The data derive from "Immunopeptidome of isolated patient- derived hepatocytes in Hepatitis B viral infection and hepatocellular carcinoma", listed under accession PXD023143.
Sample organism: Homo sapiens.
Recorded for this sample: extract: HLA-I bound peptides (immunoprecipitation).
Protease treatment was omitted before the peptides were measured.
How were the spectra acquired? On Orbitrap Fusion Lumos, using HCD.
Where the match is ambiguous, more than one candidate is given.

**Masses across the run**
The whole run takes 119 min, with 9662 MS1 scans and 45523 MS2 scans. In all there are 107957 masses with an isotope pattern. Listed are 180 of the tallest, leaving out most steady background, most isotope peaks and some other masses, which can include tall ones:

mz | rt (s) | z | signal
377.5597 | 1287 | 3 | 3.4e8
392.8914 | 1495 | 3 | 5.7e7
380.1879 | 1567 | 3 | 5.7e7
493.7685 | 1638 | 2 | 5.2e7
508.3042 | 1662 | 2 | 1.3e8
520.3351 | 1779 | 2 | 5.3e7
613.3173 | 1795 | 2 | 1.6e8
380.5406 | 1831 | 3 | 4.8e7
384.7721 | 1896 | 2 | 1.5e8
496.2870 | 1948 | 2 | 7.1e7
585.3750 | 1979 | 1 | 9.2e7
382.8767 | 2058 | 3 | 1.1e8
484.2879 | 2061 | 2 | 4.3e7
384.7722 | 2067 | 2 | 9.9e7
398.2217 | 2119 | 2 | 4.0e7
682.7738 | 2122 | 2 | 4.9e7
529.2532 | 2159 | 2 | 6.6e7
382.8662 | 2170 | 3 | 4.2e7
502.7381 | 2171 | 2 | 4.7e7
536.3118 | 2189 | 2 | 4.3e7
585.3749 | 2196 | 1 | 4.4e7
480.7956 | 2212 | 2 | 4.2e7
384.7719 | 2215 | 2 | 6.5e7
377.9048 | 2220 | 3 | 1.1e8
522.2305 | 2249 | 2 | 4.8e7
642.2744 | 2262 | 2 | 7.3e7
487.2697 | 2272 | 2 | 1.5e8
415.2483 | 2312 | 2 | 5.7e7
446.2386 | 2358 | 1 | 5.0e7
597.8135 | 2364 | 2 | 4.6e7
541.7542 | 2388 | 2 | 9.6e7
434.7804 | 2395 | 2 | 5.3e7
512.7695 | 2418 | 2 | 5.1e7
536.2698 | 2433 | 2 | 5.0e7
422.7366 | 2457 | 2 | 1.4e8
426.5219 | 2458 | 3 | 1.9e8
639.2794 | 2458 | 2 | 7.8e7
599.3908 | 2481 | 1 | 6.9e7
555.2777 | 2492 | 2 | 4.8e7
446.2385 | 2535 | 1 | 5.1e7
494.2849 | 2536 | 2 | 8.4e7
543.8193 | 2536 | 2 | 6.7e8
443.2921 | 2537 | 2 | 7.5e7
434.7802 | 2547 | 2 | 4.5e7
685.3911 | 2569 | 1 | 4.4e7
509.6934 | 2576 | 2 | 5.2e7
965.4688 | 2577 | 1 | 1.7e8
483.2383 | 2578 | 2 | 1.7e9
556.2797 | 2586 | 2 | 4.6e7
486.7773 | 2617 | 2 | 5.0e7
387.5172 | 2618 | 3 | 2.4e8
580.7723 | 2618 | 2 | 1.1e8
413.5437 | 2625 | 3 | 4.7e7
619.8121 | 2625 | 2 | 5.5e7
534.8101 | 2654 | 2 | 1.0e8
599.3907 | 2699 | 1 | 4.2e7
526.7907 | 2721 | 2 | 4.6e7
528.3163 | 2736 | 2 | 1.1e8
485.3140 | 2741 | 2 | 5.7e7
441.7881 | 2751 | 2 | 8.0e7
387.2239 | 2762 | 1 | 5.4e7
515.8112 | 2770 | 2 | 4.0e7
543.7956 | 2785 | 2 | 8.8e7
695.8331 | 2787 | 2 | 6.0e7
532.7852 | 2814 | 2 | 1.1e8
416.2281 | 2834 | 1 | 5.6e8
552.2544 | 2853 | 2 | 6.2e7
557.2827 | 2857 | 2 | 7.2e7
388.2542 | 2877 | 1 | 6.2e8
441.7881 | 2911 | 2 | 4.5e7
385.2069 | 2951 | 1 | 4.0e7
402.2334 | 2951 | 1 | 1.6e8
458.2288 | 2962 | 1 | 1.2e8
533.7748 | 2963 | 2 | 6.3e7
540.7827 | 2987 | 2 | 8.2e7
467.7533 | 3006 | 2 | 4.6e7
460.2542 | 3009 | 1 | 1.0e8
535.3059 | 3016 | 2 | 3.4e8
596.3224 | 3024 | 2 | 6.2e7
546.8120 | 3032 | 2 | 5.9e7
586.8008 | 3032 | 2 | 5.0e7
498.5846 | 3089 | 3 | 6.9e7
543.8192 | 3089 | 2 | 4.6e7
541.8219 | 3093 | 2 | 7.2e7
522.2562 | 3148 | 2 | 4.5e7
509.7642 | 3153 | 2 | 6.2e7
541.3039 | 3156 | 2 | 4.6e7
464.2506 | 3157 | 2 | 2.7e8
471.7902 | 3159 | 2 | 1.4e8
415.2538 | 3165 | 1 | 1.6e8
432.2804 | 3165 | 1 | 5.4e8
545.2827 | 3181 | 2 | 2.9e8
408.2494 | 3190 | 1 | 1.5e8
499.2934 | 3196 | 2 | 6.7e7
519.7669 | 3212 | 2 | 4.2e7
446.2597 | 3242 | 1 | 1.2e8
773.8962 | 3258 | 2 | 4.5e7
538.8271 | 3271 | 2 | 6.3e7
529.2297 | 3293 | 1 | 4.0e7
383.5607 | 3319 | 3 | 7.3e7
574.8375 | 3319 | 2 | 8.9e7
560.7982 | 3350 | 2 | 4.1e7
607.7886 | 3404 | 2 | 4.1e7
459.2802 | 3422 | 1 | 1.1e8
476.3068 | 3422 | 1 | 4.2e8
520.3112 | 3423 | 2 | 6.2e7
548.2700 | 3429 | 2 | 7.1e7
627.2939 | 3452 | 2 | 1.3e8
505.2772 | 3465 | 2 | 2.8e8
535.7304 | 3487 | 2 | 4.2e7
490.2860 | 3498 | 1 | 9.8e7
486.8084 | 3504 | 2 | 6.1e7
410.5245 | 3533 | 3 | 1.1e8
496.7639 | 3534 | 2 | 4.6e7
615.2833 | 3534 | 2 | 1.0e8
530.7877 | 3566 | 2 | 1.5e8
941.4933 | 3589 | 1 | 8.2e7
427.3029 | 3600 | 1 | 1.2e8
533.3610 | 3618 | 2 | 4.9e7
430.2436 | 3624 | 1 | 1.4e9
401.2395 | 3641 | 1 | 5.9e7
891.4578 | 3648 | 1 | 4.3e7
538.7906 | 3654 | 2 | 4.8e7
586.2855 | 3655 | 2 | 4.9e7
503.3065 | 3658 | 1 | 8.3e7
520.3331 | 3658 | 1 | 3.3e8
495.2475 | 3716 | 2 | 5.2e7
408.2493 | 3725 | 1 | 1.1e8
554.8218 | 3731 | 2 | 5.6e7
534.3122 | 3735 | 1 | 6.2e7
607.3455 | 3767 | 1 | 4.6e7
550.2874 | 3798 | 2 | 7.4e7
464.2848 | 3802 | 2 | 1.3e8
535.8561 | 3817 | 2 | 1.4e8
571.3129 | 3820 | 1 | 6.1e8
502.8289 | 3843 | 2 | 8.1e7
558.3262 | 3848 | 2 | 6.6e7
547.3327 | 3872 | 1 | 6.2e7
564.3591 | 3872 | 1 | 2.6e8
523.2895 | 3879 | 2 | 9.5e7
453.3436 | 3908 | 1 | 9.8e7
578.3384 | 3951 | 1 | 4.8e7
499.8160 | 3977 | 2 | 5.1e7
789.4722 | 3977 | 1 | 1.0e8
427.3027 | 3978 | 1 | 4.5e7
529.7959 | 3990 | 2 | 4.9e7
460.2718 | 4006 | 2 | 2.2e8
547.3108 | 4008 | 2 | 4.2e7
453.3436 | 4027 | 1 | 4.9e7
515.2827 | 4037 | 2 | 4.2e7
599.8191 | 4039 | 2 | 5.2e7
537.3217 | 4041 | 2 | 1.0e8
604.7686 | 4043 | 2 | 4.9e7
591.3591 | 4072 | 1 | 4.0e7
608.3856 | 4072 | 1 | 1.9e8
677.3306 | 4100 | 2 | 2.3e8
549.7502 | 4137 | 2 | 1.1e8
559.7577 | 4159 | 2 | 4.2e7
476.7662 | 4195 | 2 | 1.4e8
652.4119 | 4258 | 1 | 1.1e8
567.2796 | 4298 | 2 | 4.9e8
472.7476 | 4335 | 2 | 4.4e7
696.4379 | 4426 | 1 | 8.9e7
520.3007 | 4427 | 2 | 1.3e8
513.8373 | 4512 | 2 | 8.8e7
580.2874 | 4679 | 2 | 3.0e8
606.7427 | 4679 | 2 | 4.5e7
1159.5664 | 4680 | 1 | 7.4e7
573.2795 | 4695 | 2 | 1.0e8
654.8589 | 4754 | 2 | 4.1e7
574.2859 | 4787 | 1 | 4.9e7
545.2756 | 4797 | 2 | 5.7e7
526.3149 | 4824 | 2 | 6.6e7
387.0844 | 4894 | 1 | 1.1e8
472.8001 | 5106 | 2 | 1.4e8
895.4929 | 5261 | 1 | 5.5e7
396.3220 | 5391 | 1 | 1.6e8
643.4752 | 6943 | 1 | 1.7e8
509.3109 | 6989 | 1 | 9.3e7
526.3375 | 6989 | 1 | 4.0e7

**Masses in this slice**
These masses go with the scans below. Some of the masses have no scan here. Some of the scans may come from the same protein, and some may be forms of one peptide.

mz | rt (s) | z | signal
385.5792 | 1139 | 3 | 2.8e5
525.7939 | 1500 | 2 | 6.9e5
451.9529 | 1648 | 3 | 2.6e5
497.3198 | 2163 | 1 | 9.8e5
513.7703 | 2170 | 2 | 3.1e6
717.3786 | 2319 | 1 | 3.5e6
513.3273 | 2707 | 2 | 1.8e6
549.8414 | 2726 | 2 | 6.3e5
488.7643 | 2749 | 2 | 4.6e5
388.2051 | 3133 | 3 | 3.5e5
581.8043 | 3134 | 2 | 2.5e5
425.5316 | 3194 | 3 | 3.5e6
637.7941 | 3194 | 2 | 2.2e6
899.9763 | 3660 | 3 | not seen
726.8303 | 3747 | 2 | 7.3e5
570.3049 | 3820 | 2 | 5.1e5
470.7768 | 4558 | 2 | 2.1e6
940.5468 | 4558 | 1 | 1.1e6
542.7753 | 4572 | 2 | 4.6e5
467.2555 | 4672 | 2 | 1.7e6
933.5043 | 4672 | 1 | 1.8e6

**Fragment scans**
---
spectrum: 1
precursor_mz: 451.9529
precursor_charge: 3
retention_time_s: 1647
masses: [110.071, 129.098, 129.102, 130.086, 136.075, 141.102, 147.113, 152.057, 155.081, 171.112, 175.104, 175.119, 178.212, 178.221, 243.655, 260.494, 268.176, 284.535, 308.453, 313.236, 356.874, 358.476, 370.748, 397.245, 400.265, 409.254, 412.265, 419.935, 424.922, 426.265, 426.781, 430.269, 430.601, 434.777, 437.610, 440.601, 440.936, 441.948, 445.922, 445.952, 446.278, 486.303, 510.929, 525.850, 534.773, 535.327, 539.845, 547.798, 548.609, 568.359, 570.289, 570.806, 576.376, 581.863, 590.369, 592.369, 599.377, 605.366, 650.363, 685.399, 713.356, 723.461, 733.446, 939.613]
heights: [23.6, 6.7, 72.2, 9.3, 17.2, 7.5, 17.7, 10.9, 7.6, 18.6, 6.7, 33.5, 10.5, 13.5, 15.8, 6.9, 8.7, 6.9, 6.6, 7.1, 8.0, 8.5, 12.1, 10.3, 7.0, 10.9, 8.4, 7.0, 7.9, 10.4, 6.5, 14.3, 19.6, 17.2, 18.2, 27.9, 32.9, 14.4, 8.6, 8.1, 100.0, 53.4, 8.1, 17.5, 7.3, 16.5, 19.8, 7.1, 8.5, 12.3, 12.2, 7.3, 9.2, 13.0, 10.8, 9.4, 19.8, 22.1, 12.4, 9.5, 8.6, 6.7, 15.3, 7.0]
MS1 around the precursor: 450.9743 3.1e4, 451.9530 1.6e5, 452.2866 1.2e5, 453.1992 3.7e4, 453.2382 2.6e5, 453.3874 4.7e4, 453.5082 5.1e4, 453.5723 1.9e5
Likeliest peptide: KRIRVSQPLTR (99%)
Source protein: Sestrin-3 (SESN3, P58005)
Fragment annotation:
mz,ion
175.119,y1
243.655,y4^2
268.176,b2-NH3
370.748,b6^2
409.254,y10^3
426.265,b7-NH3^2
434.777,b7^2
445.952,prec-H2O^3
446.278,prec-NH3^3
486.303,y4
535.327,y9^2
539.845,b9^2
590.369,b10^2
723.461,b6-NH3

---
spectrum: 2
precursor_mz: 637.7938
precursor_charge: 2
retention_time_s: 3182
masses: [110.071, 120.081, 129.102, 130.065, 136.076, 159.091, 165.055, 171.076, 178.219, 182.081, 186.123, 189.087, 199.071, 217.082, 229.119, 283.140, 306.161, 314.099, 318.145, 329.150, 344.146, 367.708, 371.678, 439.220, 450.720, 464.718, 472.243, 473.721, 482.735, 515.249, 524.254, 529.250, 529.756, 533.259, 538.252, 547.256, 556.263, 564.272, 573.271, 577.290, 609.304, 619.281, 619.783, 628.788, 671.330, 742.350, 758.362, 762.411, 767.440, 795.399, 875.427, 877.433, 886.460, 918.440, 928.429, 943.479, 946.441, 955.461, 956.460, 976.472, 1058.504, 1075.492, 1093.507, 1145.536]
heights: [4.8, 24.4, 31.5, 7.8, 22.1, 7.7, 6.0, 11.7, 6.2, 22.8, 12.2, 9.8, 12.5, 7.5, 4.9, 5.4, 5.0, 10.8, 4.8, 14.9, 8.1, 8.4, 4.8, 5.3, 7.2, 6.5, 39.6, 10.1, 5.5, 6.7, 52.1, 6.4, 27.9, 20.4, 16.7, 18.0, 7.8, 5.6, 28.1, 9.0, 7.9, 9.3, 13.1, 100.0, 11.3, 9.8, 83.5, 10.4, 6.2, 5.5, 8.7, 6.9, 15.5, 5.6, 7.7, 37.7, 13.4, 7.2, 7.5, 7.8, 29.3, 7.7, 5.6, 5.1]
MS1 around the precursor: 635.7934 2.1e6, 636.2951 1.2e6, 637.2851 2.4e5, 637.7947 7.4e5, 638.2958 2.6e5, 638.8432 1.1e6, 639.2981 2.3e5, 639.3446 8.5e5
Likeliest peptide: ESDGKSRWFY (99%)
Source protein: Damage-control phosphatase ARMT1 (ARMT1, Q9H993)
Fragment annotation:
mz,ion
120.081,imm. F
136.076,imm. Y
159.091,imm. W
182.081,y1
186.123,internal GK
189.087,a2
199.071,b2-H2O
217.082,b2
314.099,b3-H2O
329.150,y2
371.678,b7-H2O^2
464.718,b8-H2O^2
472.243,y7^2
473.721,b8^2
529.756,y8^2
538.252,b9-H2O^2
547.256,b9^2
564.272,y9-H2O^2
573.271,y9^2
577.290,internal SRWF
628.788,prec-H2O^2
671.330,y4
742.350,b7-H2O
758.362,y5
886.460,y6
918.440,a8
928.429,b8-H2O
943.479,y7
946.441,b8
1058.504,y8
1075.492,b9-H2O
1093.507,b9
1145.536,y9

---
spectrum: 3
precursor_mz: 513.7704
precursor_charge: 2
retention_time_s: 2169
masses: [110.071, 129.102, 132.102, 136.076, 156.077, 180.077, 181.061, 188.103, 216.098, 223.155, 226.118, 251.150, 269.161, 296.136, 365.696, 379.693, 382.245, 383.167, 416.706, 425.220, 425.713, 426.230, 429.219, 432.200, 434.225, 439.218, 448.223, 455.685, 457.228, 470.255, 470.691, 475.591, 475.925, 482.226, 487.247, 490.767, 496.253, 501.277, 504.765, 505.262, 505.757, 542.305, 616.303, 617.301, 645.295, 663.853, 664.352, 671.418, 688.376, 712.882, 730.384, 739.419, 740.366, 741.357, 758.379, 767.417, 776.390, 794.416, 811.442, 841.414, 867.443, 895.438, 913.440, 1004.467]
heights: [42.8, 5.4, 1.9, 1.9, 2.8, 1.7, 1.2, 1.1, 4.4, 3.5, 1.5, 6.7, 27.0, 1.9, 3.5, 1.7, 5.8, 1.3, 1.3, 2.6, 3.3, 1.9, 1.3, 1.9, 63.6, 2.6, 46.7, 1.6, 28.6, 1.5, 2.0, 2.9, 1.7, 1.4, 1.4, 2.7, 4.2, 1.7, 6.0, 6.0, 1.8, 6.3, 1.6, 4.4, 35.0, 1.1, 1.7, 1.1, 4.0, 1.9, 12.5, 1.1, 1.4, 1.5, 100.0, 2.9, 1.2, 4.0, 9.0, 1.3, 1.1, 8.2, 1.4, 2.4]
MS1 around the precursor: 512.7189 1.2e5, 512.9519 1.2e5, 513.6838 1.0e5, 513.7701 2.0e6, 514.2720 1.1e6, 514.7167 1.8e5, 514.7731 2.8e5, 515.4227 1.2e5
Likeliest peptide: SQGRSELHI (99%)
Source protein: Basigin (BSG, P35613)
Fragment annotation:
mz,ion
110.071,imm. H
132.102,y1
188.103,a2
216.098,b2
251.150,y2-H2O
269.161,y2
379.693,b7^2
382.245,y3
429.219,b4
439.218,b8-H2O^2
448.223,b8^2
470.255,y8^2
504.765,prec-H2O^2
505.262,prec-NH3^2
617.301,a6
645.295,b6
730.384,a7
740.366,b7-H2O
741.357,b7-NH3
758.379,b7
794.416,y7-NH3
811.442,y7
867.443,a8
895.438,b8

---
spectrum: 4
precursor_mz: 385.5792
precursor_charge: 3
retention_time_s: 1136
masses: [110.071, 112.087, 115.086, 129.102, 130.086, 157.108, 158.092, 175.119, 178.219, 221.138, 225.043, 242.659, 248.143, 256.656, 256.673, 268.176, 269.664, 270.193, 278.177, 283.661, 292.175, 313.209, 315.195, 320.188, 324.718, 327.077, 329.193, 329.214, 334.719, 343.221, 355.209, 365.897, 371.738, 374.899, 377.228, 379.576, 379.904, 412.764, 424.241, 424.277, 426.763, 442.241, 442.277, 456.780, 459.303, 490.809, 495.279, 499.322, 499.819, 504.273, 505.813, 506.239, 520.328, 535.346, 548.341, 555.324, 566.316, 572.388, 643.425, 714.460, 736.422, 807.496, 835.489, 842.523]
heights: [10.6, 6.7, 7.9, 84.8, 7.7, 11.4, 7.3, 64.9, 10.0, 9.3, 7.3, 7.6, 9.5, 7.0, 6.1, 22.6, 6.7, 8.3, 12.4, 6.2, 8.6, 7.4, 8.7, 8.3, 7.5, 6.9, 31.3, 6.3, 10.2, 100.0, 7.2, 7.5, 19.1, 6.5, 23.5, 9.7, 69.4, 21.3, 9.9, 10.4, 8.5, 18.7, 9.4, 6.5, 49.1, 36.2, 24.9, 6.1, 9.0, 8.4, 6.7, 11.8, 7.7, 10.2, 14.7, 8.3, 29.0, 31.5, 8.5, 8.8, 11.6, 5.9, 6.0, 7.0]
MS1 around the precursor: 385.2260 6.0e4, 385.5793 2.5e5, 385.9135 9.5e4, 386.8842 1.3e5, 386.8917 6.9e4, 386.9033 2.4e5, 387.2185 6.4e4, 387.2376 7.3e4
Likeliest peptide: RRQAALGVKR (99%)
Source protein: Glutathione peroxidase 3 (GPX3, P22352)
Fragment annotation:
mz,ion
112.087,imm. R-NH3
157.108,b2^2
158.092,y1-NH3
175.119,y1
221.138,b3^2
248.143,b4-NH3^2
256.656,b4^2
283.661,b5-NH3^2
292.175,b5^2
313.209,b2
377.228,b7^2
379.576,prec-H2O^3
379.904,prec-NH3^3
424.241,b3-NH3
426.763,b8^2
442.277,y4-NH3
459.303,y4
490.809,b9^2
495.279,b4-NH3
499.819,y9^2
566.316,b5-NH3
572.388,y5
643.425,y6
714.460,y7
736.422,b7-NH3
835.489,b8-NH3
842.523,y8

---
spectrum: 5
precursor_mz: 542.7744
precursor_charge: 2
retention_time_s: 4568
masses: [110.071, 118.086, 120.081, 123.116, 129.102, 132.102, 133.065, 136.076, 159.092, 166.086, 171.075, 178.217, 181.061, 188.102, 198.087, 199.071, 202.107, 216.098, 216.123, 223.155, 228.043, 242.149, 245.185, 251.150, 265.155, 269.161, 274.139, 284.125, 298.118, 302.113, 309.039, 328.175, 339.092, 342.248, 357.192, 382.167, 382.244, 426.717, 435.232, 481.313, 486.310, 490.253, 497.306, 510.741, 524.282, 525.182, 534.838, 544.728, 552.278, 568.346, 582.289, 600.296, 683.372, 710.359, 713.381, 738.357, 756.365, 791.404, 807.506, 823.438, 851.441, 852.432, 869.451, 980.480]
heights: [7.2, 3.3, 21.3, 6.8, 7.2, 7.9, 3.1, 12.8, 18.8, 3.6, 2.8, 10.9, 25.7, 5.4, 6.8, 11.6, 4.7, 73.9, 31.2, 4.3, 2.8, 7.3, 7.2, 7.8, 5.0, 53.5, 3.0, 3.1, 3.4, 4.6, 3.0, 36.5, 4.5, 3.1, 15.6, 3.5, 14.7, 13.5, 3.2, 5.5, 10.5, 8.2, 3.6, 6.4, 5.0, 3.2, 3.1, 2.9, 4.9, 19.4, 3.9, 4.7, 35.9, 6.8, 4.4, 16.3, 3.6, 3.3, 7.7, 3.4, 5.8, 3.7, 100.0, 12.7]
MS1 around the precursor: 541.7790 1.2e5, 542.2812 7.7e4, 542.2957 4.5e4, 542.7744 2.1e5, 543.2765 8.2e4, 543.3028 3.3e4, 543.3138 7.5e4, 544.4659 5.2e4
Likeliest peptide: SQWDSVLHI (99%)
Source protein: General transcription factor II-I repeat domain-containing protein 2A (GTF2IRD2, Q86UP8) (or a close relative)
Fragment annotation:
mz,ion
110.071,imm. H
132.102,y1
159.092,imm. W
188.102,a2
198.087,b2-H2O
199.071,b2-NH3
216.098,b2
251.150,y2-H2O
269.161,y2
302.113,internal WD
382.244,y3
435.232,y7^2
481.313,y4
490.253,y8-H2O^2
568.346,y5
683.372,y6
851.441,y7-H2O
869.451,y7
980.480,y8-NH3

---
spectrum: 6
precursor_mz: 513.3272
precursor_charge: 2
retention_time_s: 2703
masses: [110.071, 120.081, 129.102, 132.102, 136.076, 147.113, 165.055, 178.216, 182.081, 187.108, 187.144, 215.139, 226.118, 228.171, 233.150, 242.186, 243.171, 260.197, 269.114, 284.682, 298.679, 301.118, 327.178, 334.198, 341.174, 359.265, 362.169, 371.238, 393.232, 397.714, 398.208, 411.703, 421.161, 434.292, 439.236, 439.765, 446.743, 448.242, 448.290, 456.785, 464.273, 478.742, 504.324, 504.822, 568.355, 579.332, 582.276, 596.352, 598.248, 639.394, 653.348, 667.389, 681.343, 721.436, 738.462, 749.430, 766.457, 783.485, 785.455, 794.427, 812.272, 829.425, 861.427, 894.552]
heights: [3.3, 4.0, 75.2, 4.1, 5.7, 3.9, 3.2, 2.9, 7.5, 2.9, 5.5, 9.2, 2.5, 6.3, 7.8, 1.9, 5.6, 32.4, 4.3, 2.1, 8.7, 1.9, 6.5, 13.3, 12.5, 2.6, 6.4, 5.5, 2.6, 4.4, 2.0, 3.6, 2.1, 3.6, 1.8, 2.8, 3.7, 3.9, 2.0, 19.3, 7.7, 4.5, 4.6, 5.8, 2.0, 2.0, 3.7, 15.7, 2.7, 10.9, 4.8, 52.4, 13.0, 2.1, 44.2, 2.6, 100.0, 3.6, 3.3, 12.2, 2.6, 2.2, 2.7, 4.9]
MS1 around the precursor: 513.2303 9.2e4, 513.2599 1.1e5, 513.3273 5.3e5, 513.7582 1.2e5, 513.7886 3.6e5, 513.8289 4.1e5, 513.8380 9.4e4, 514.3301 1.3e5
Likeliest peptide: RLTPQAVKI (99%)
Source protein: Eukaryotic translation initiation factor 2 subunit 1 (EIF2S1, P05198)
Fragment annotation:
mz,ion
132.102,y1
187.144,internal LT-CO
215.139,internal LT
226.118,internal PQ
228.171,internal VK
242.186,y2-H2O
243.171,y2-NH3
260.197,y2
298.679,b5^2
334.198,b6^2
359.265,y3
371.238,b3
504.324,prec-H2O^2
504.822,prec-H2O^2 iso1
568.355,a5
596.352,b5
639.394,a6
667.389,b6
738.462,a7
749.430,b7-NH3
766.457,b7
894.552,b8

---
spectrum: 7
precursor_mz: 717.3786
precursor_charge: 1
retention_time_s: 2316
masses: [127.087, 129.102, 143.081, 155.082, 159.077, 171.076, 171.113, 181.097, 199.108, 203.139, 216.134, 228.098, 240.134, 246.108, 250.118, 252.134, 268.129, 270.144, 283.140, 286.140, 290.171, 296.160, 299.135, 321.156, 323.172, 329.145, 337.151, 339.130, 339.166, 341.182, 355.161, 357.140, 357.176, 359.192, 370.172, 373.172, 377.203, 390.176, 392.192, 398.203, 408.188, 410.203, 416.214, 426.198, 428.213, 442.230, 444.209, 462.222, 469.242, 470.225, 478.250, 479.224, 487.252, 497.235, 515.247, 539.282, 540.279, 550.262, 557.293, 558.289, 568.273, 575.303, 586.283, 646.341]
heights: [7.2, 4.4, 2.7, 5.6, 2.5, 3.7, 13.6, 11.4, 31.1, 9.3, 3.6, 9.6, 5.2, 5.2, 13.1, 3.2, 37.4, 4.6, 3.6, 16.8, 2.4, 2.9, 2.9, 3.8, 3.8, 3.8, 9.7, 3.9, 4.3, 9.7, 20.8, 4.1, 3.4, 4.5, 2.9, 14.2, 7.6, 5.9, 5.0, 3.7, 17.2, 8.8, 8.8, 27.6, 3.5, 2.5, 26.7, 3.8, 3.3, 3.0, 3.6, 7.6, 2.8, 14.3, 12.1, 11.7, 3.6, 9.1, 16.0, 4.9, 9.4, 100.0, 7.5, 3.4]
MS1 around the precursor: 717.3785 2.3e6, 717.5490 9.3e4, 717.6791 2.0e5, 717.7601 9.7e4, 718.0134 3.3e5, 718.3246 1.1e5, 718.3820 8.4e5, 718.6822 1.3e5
Likeliest peptide: AAPTSSAL (99%)
Source protein: Eukaryotic translation initiation factor 4 gamma 3 (EIF4G3, O43432)
Fragment annotation:
mz,ion
143.081,b2
203.139,y2
228.098,internal SSA-H2O
240.134,b3
246.108,internal SSA
252.134,internal APT-H2O
268.129,internal PTS-H2O
270.144,internal APT
286.140,internal PTS
290.171,y3
323.172,b4-H2O
341.182,b4
357.176,internal APTS
359.192,y4-H2O
373.172,internal PTSS
377.203,y4
410.203,b5-H2O
428.213,b5
444.209,internal PTSSA
478.250,y5
487.252,a6
497.235,b6-H2O
515.247,b6
557.293,y6-H2O
558.289,a7
568.273,b7-H2O
575.303,y6
586.283,b7
646.341,y7

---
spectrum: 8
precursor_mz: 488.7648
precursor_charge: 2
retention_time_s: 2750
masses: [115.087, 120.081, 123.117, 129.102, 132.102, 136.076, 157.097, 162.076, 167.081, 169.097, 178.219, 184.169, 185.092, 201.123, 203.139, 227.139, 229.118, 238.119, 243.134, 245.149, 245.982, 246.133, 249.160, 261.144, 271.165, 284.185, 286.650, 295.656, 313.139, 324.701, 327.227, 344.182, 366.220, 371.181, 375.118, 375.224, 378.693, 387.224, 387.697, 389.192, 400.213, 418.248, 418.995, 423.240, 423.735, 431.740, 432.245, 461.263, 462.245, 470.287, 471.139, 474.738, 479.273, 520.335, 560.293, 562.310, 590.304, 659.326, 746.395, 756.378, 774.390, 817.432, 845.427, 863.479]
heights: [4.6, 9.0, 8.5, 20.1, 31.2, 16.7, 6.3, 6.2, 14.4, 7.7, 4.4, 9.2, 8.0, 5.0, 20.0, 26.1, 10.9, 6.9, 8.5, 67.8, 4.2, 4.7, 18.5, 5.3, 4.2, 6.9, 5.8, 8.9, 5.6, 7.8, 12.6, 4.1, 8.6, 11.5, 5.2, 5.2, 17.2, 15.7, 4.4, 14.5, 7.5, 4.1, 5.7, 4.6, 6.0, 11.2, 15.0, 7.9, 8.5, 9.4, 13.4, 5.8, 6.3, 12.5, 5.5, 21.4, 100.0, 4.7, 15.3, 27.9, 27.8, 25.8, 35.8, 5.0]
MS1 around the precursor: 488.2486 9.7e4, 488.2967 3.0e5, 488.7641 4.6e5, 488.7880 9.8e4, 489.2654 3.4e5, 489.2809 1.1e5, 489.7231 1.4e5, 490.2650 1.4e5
Likeliest peptide: ARFSQPSAL (98%)
Source protein: GDNF-inducible zinc finger protein 1 (GZF1, Q9H116)
Fragment annotation:
mz,ion
120.081,imm. F
132.102,y1
203.139,y2
286.650,b5-H2O^2
295.656,b5^2
344.182,b6^2
378.693,b7-H2O^2
387.224,y4
387.697,b7^2
462.245,b4
562.310,a5
590.304,b5
746.395,a7
756.378,b7-H2O
774.390,b7
817.432,a8
845.427,b8

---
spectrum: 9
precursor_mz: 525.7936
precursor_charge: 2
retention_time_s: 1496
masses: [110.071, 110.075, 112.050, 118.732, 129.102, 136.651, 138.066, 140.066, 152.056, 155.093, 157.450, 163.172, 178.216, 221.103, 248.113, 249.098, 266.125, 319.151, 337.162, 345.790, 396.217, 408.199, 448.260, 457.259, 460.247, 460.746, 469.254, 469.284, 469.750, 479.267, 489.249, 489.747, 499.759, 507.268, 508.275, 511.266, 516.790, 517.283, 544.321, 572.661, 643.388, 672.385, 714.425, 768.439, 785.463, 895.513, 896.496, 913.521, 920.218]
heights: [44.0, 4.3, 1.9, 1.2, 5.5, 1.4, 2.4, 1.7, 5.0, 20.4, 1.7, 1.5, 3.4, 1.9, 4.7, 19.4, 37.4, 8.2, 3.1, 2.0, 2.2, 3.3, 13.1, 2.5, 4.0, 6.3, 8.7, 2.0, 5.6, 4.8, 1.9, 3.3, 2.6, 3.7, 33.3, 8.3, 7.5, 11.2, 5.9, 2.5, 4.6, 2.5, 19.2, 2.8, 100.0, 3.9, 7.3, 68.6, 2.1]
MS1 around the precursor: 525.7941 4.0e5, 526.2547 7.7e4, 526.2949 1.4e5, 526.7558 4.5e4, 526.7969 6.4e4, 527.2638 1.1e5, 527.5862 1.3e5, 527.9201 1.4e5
Likeliest peptide: HQAAVRQQL (99%)
Source protein: Zinc finger protein 574 (ZNF574, Q6ZN55)
Fragment annotation:
mz,ion
110.071,imm. H
248.113,b2-H2O
249.098,b2-NH3
266.125,b2
319.151,b3-H2O
337.162,b3
396.217,b7^2
408.199,b4
457.259,y8^2
460.247,b8^2
507.268,b5
516.790,prec-H2O^2
517.283,prec-NH3^2
544.321,y4
643.388,y5
714.425,y6
768.439,y7-NH3
785.463,y7
896.496,y8-NH3
913.521,y8

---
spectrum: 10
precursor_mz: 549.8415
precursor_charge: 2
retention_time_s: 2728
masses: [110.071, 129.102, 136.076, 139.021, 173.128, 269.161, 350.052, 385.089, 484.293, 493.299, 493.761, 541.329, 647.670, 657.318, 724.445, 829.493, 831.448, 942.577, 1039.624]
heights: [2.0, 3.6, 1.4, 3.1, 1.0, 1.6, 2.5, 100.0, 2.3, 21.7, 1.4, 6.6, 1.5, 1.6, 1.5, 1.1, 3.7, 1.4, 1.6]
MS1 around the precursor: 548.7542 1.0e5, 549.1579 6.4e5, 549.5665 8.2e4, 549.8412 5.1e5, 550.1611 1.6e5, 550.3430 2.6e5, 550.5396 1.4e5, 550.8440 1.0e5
Likeliest peptide: unidentified

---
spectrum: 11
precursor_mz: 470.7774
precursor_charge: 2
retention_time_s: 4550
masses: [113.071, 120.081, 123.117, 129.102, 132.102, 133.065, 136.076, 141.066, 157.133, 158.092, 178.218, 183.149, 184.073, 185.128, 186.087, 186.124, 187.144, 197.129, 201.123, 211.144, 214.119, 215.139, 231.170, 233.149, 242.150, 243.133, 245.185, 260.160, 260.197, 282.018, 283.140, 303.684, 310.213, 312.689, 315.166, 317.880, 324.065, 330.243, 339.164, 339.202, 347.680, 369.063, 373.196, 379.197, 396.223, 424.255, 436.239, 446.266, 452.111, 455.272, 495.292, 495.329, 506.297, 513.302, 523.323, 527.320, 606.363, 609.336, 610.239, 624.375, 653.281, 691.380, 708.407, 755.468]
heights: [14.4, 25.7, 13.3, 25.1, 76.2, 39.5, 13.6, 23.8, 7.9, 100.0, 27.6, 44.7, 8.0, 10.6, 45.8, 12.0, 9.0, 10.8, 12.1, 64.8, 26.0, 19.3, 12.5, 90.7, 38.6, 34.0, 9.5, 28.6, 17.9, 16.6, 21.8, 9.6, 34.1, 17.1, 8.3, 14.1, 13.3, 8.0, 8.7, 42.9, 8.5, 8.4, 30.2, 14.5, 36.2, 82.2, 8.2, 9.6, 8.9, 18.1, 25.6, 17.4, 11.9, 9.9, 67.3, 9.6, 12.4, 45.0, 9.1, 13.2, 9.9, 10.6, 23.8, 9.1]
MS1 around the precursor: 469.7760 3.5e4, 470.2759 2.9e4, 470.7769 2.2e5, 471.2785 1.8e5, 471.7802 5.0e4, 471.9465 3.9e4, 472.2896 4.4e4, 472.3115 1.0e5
Likeliest peptide: NAPLVNVTL (99%)
Source protein: Gamma-interferon-inducible lysosomal thiol reductase (IFI30, P13284)
Fragment annotation:
mz,ion
132.102,y1
158.092,a2
186.087,b2
215.139,y2-H2O
233.149,y2
283.140,b3
310.213,internal PLV
315.166,internal NVT
379.197,b4-NH3
396.223,b4
424.255,internal PLVN
446.266,y4
495.292,b5
523.323,internal PLVNV
527.320,y5-H2O
609.336,b6
624.375,internal PLVNVT
691.380,b7-NH3
708.407,b7
755.468,y7

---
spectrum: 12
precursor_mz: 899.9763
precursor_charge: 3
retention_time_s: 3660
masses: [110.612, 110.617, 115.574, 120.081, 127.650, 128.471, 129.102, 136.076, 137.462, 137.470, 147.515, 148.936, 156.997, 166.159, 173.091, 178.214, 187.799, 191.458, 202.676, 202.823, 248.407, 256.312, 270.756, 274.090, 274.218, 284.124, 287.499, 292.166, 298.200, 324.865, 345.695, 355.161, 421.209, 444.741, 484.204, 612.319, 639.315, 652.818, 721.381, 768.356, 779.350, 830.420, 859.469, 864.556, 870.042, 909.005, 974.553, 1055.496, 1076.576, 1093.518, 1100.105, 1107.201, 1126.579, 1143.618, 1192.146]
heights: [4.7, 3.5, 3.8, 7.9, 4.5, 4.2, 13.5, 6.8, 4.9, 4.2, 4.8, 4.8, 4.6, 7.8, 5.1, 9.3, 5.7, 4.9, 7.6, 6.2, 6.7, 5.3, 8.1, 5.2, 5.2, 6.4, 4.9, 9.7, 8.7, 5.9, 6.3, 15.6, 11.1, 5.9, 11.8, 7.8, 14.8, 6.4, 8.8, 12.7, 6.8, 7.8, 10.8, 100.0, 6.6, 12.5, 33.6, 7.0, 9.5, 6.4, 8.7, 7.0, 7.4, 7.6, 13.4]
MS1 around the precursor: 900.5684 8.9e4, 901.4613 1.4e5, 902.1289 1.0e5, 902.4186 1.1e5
Likeliest peptide: not identified

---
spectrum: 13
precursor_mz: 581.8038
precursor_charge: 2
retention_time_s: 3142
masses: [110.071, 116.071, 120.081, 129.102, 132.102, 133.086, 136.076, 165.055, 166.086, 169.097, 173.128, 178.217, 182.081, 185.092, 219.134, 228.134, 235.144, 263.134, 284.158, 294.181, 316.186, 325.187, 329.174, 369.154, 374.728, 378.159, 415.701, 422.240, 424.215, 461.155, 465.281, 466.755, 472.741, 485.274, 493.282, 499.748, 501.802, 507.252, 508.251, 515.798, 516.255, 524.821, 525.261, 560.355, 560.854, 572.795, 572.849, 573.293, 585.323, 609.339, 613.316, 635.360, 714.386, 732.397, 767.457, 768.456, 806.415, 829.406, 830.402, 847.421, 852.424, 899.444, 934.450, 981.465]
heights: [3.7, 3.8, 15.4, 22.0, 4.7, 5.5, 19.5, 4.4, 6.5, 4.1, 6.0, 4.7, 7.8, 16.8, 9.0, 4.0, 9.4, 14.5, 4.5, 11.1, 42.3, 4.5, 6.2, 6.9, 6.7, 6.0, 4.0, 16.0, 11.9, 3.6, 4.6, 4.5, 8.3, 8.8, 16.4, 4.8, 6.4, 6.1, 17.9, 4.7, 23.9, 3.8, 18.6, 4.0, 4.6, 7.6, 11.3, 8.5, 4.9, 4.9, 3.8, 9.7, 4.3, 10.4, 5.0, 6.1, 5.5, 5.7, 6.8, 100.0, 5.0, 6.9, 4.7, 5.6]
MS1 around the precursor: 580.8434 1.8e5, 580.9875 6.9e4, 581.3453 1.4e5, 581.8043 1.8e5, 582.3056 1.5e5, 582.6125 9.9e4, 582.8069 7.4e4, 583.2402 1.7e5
Likeliest peptide: WRNKFDPSL (90%)
Source protein: Alpha-2-antiplasmin (SERPINF2, P08697)
Fragment annotation:
mz,ion
120.081,imm. F
132.102,y1
185.092,internal PS
219.134,y2
284.158,b4-H2O^2
316.186,y3
415.701,b6-NH3^2
424.215,b6^2
472.741,b7^2
507.252,b8-H2O^2
516.255,b8^2
572.795,prec-H2O^2
573.293,prec-NH3^2
585.323,b4
714.386,b5-H2O
732.397,b5
829.406,b6-H2O
830.402,b6-NH3
847.421,b6

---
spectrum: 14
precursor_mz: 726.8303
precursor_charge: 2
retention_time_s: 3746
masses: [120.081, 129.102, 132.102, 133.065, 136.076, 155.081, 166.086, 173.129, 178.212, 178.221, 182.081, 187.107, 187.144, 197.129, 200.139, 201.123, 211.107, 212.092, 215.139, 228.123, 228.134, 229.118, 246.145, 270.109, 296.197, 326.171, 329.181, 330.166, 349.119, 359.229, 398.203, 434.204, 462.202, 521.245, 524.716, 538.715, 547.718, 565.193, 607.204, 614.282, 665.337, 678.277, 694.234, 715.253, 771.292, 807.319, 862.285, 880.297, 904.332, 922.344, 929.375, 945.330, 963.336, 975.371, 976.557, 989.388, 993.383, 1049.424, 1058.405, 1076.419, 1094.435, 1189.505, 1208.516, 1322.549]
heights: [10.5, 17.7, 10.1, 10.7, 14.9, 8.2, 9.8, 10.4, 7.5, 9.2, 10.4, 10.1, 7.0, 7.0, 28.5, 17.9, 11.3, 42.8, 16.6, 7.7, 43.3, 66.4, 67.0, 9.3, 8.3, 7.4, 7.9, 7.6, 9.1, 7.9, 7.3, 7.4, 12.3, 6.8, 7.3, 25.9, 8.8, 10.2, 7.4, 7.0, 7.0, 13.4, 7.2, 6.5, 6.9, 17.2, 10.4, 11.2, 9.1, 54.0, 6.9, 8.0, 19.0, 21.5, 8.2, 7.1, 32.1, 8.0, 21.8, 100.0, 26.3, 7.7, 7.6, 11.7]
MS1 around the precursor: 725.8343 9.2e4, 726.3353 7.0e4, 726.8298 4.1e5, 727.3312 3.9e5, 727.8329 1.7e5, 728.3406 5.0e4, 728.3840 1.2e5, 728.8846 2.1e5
Likeliest peptide: LSGGM(ox)SEEDATLNL (99%)
Source protein: Fructose-bisphosphate aldolase B (ALDOB, P05062)
Fragment annotation:
mz,ion
132.102,y1
173.129,a2
187.144,internal TL-CO
197.129,internal TL-H2O
201.123,b2
215.139,internal TL
228.134,y2-H2O
229.118,y2-NH3
246.145,y2
329.181,internal TLN
349.119,internal SGGM(ox)
359.229,y3
398.203,b5-CH4SO
434.204,a5
462.202,b5
614.282,b7-CH4SO
678.277,b7
807.319,b8
904.332,b9-H2O
922.344,b9
975.371,b10-H2O
993.383,b10
1076.419,b11-H2O
1094.435,b11
1189.505,b12-H2O
1322.549,y13-NH3

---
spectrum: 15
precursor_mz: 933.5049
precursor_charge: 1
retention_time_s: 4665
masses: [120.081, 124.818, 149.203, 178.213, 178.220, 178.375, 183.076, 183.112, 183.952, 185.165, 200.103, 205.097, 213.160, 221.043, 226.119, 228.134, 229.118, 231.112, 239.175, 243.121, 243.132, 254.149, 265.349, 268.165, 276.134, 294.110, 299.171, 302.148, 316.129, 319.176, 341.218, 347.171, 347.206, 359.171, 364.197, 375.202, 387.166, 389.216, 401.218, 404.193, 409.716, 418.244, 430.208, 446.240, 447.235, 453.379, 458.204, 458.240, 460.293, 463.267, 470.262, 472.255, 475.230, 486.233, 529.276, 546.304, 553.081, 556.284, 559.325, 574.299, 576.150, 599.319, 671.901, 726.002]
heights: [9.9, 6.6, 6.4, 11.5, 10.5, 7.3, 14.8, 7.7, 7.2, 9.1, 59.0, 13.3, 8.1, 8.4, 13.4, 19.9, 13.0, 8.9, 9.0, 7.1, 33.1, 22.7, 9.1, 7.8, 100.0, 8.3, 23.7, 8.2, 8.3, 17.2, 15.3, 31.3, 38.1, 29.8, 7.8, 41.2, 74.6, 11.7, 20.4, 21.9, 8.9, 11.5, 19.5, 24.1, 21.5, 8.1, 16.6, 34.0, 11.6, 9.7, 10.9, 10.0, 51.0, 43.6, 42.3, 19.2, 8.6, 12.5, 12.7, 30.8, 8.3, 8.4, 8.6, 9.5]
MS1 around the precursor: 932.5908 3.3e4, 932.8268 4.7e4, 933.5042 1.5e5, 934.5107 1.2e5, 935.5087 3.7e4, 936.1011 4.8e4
Likeliest peptide: AQFGAVLEV (98%)
Source protein: RNA-binding protein 28 (RBM28, Q9NW13)
Fragment annotation:
mz,ion
120.081,imm. F
200.103,b2
228.134,internal GAV
229.118,y2-H2O
276.134,internal FGA
319.176,a3
341.218,internal GAVL
347.171,b3
375.202,internal FGAV
387.166,b4-NH3
404.193,b4
447.235,a5
458.204,b5-NH3
475.230,b5
546.304,a6
556.284,b6-H2O
574.299,b6

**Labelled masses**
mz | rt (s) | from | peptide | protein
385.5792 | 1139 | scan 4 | RRQAALGVKR | GPX3
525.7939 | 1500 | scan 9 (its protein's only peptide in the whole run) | HQAAVRQQL | ZNF574 (rests on one peptide)
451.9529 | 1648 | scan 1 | KRIRVSQPLTR | SESN3
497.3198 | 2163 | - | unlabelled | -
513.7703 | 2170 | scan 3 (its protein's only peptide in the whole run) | SQGRSELHI | BSG (rests on one peptide)
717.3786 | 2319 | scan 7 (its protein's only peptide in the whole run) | AAPTSSAL | EIF4G3 (rests on one peptide)
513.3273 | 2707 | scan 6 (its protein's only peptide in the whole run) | RLTPQAVKI | EIF2S1 (rests on one peptide)
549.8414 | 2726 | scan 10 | unlabelled | -
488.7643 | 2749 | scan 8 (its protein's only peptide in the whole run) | ARFSQPSAL | GZF1 (rests on one peptide)
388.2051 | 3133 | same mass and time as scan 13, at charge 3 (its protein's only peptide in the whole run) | WRNKFDPSL | SERPINF2 (rests on one peptide)
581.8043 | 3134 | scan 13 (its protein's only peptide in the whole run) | WRNKFDPSL | SERPINF2 (rests on one peptide)
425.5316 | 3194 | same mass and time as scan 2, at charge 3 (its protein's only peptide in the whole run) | ESDGKSRWFY | ARMT1 (rests on one peptide)
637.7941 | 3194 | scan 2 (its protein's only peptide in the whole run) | ESDGKSRWFY | ARMT1 (rests on one peptide)
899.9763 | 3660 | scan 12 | unlabelled | -
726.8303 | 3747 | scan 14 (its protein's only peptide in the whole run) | LSGGM(ox)SEEDATLNL | ALDOB (rests on one peptide)
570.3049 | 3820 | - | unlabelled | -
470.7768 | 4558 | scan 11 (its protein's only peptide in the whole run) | NAPLVNVTL | IFI30 (rests on one peptide)
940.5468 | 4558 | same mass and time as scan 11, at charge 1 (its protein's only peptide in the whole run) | NAPLVNVTL | IFI30 (rests on one peptide)
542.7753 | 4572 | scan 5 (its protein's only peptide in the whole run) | SQWDSVLHI | GTF2IRD2 (or a close relative) (rests on one peptide)
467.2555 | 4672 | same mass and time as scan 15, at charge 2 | AQFGAVLEV | RBM28
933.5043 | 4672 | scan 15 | AQFGAVLEV | RBM28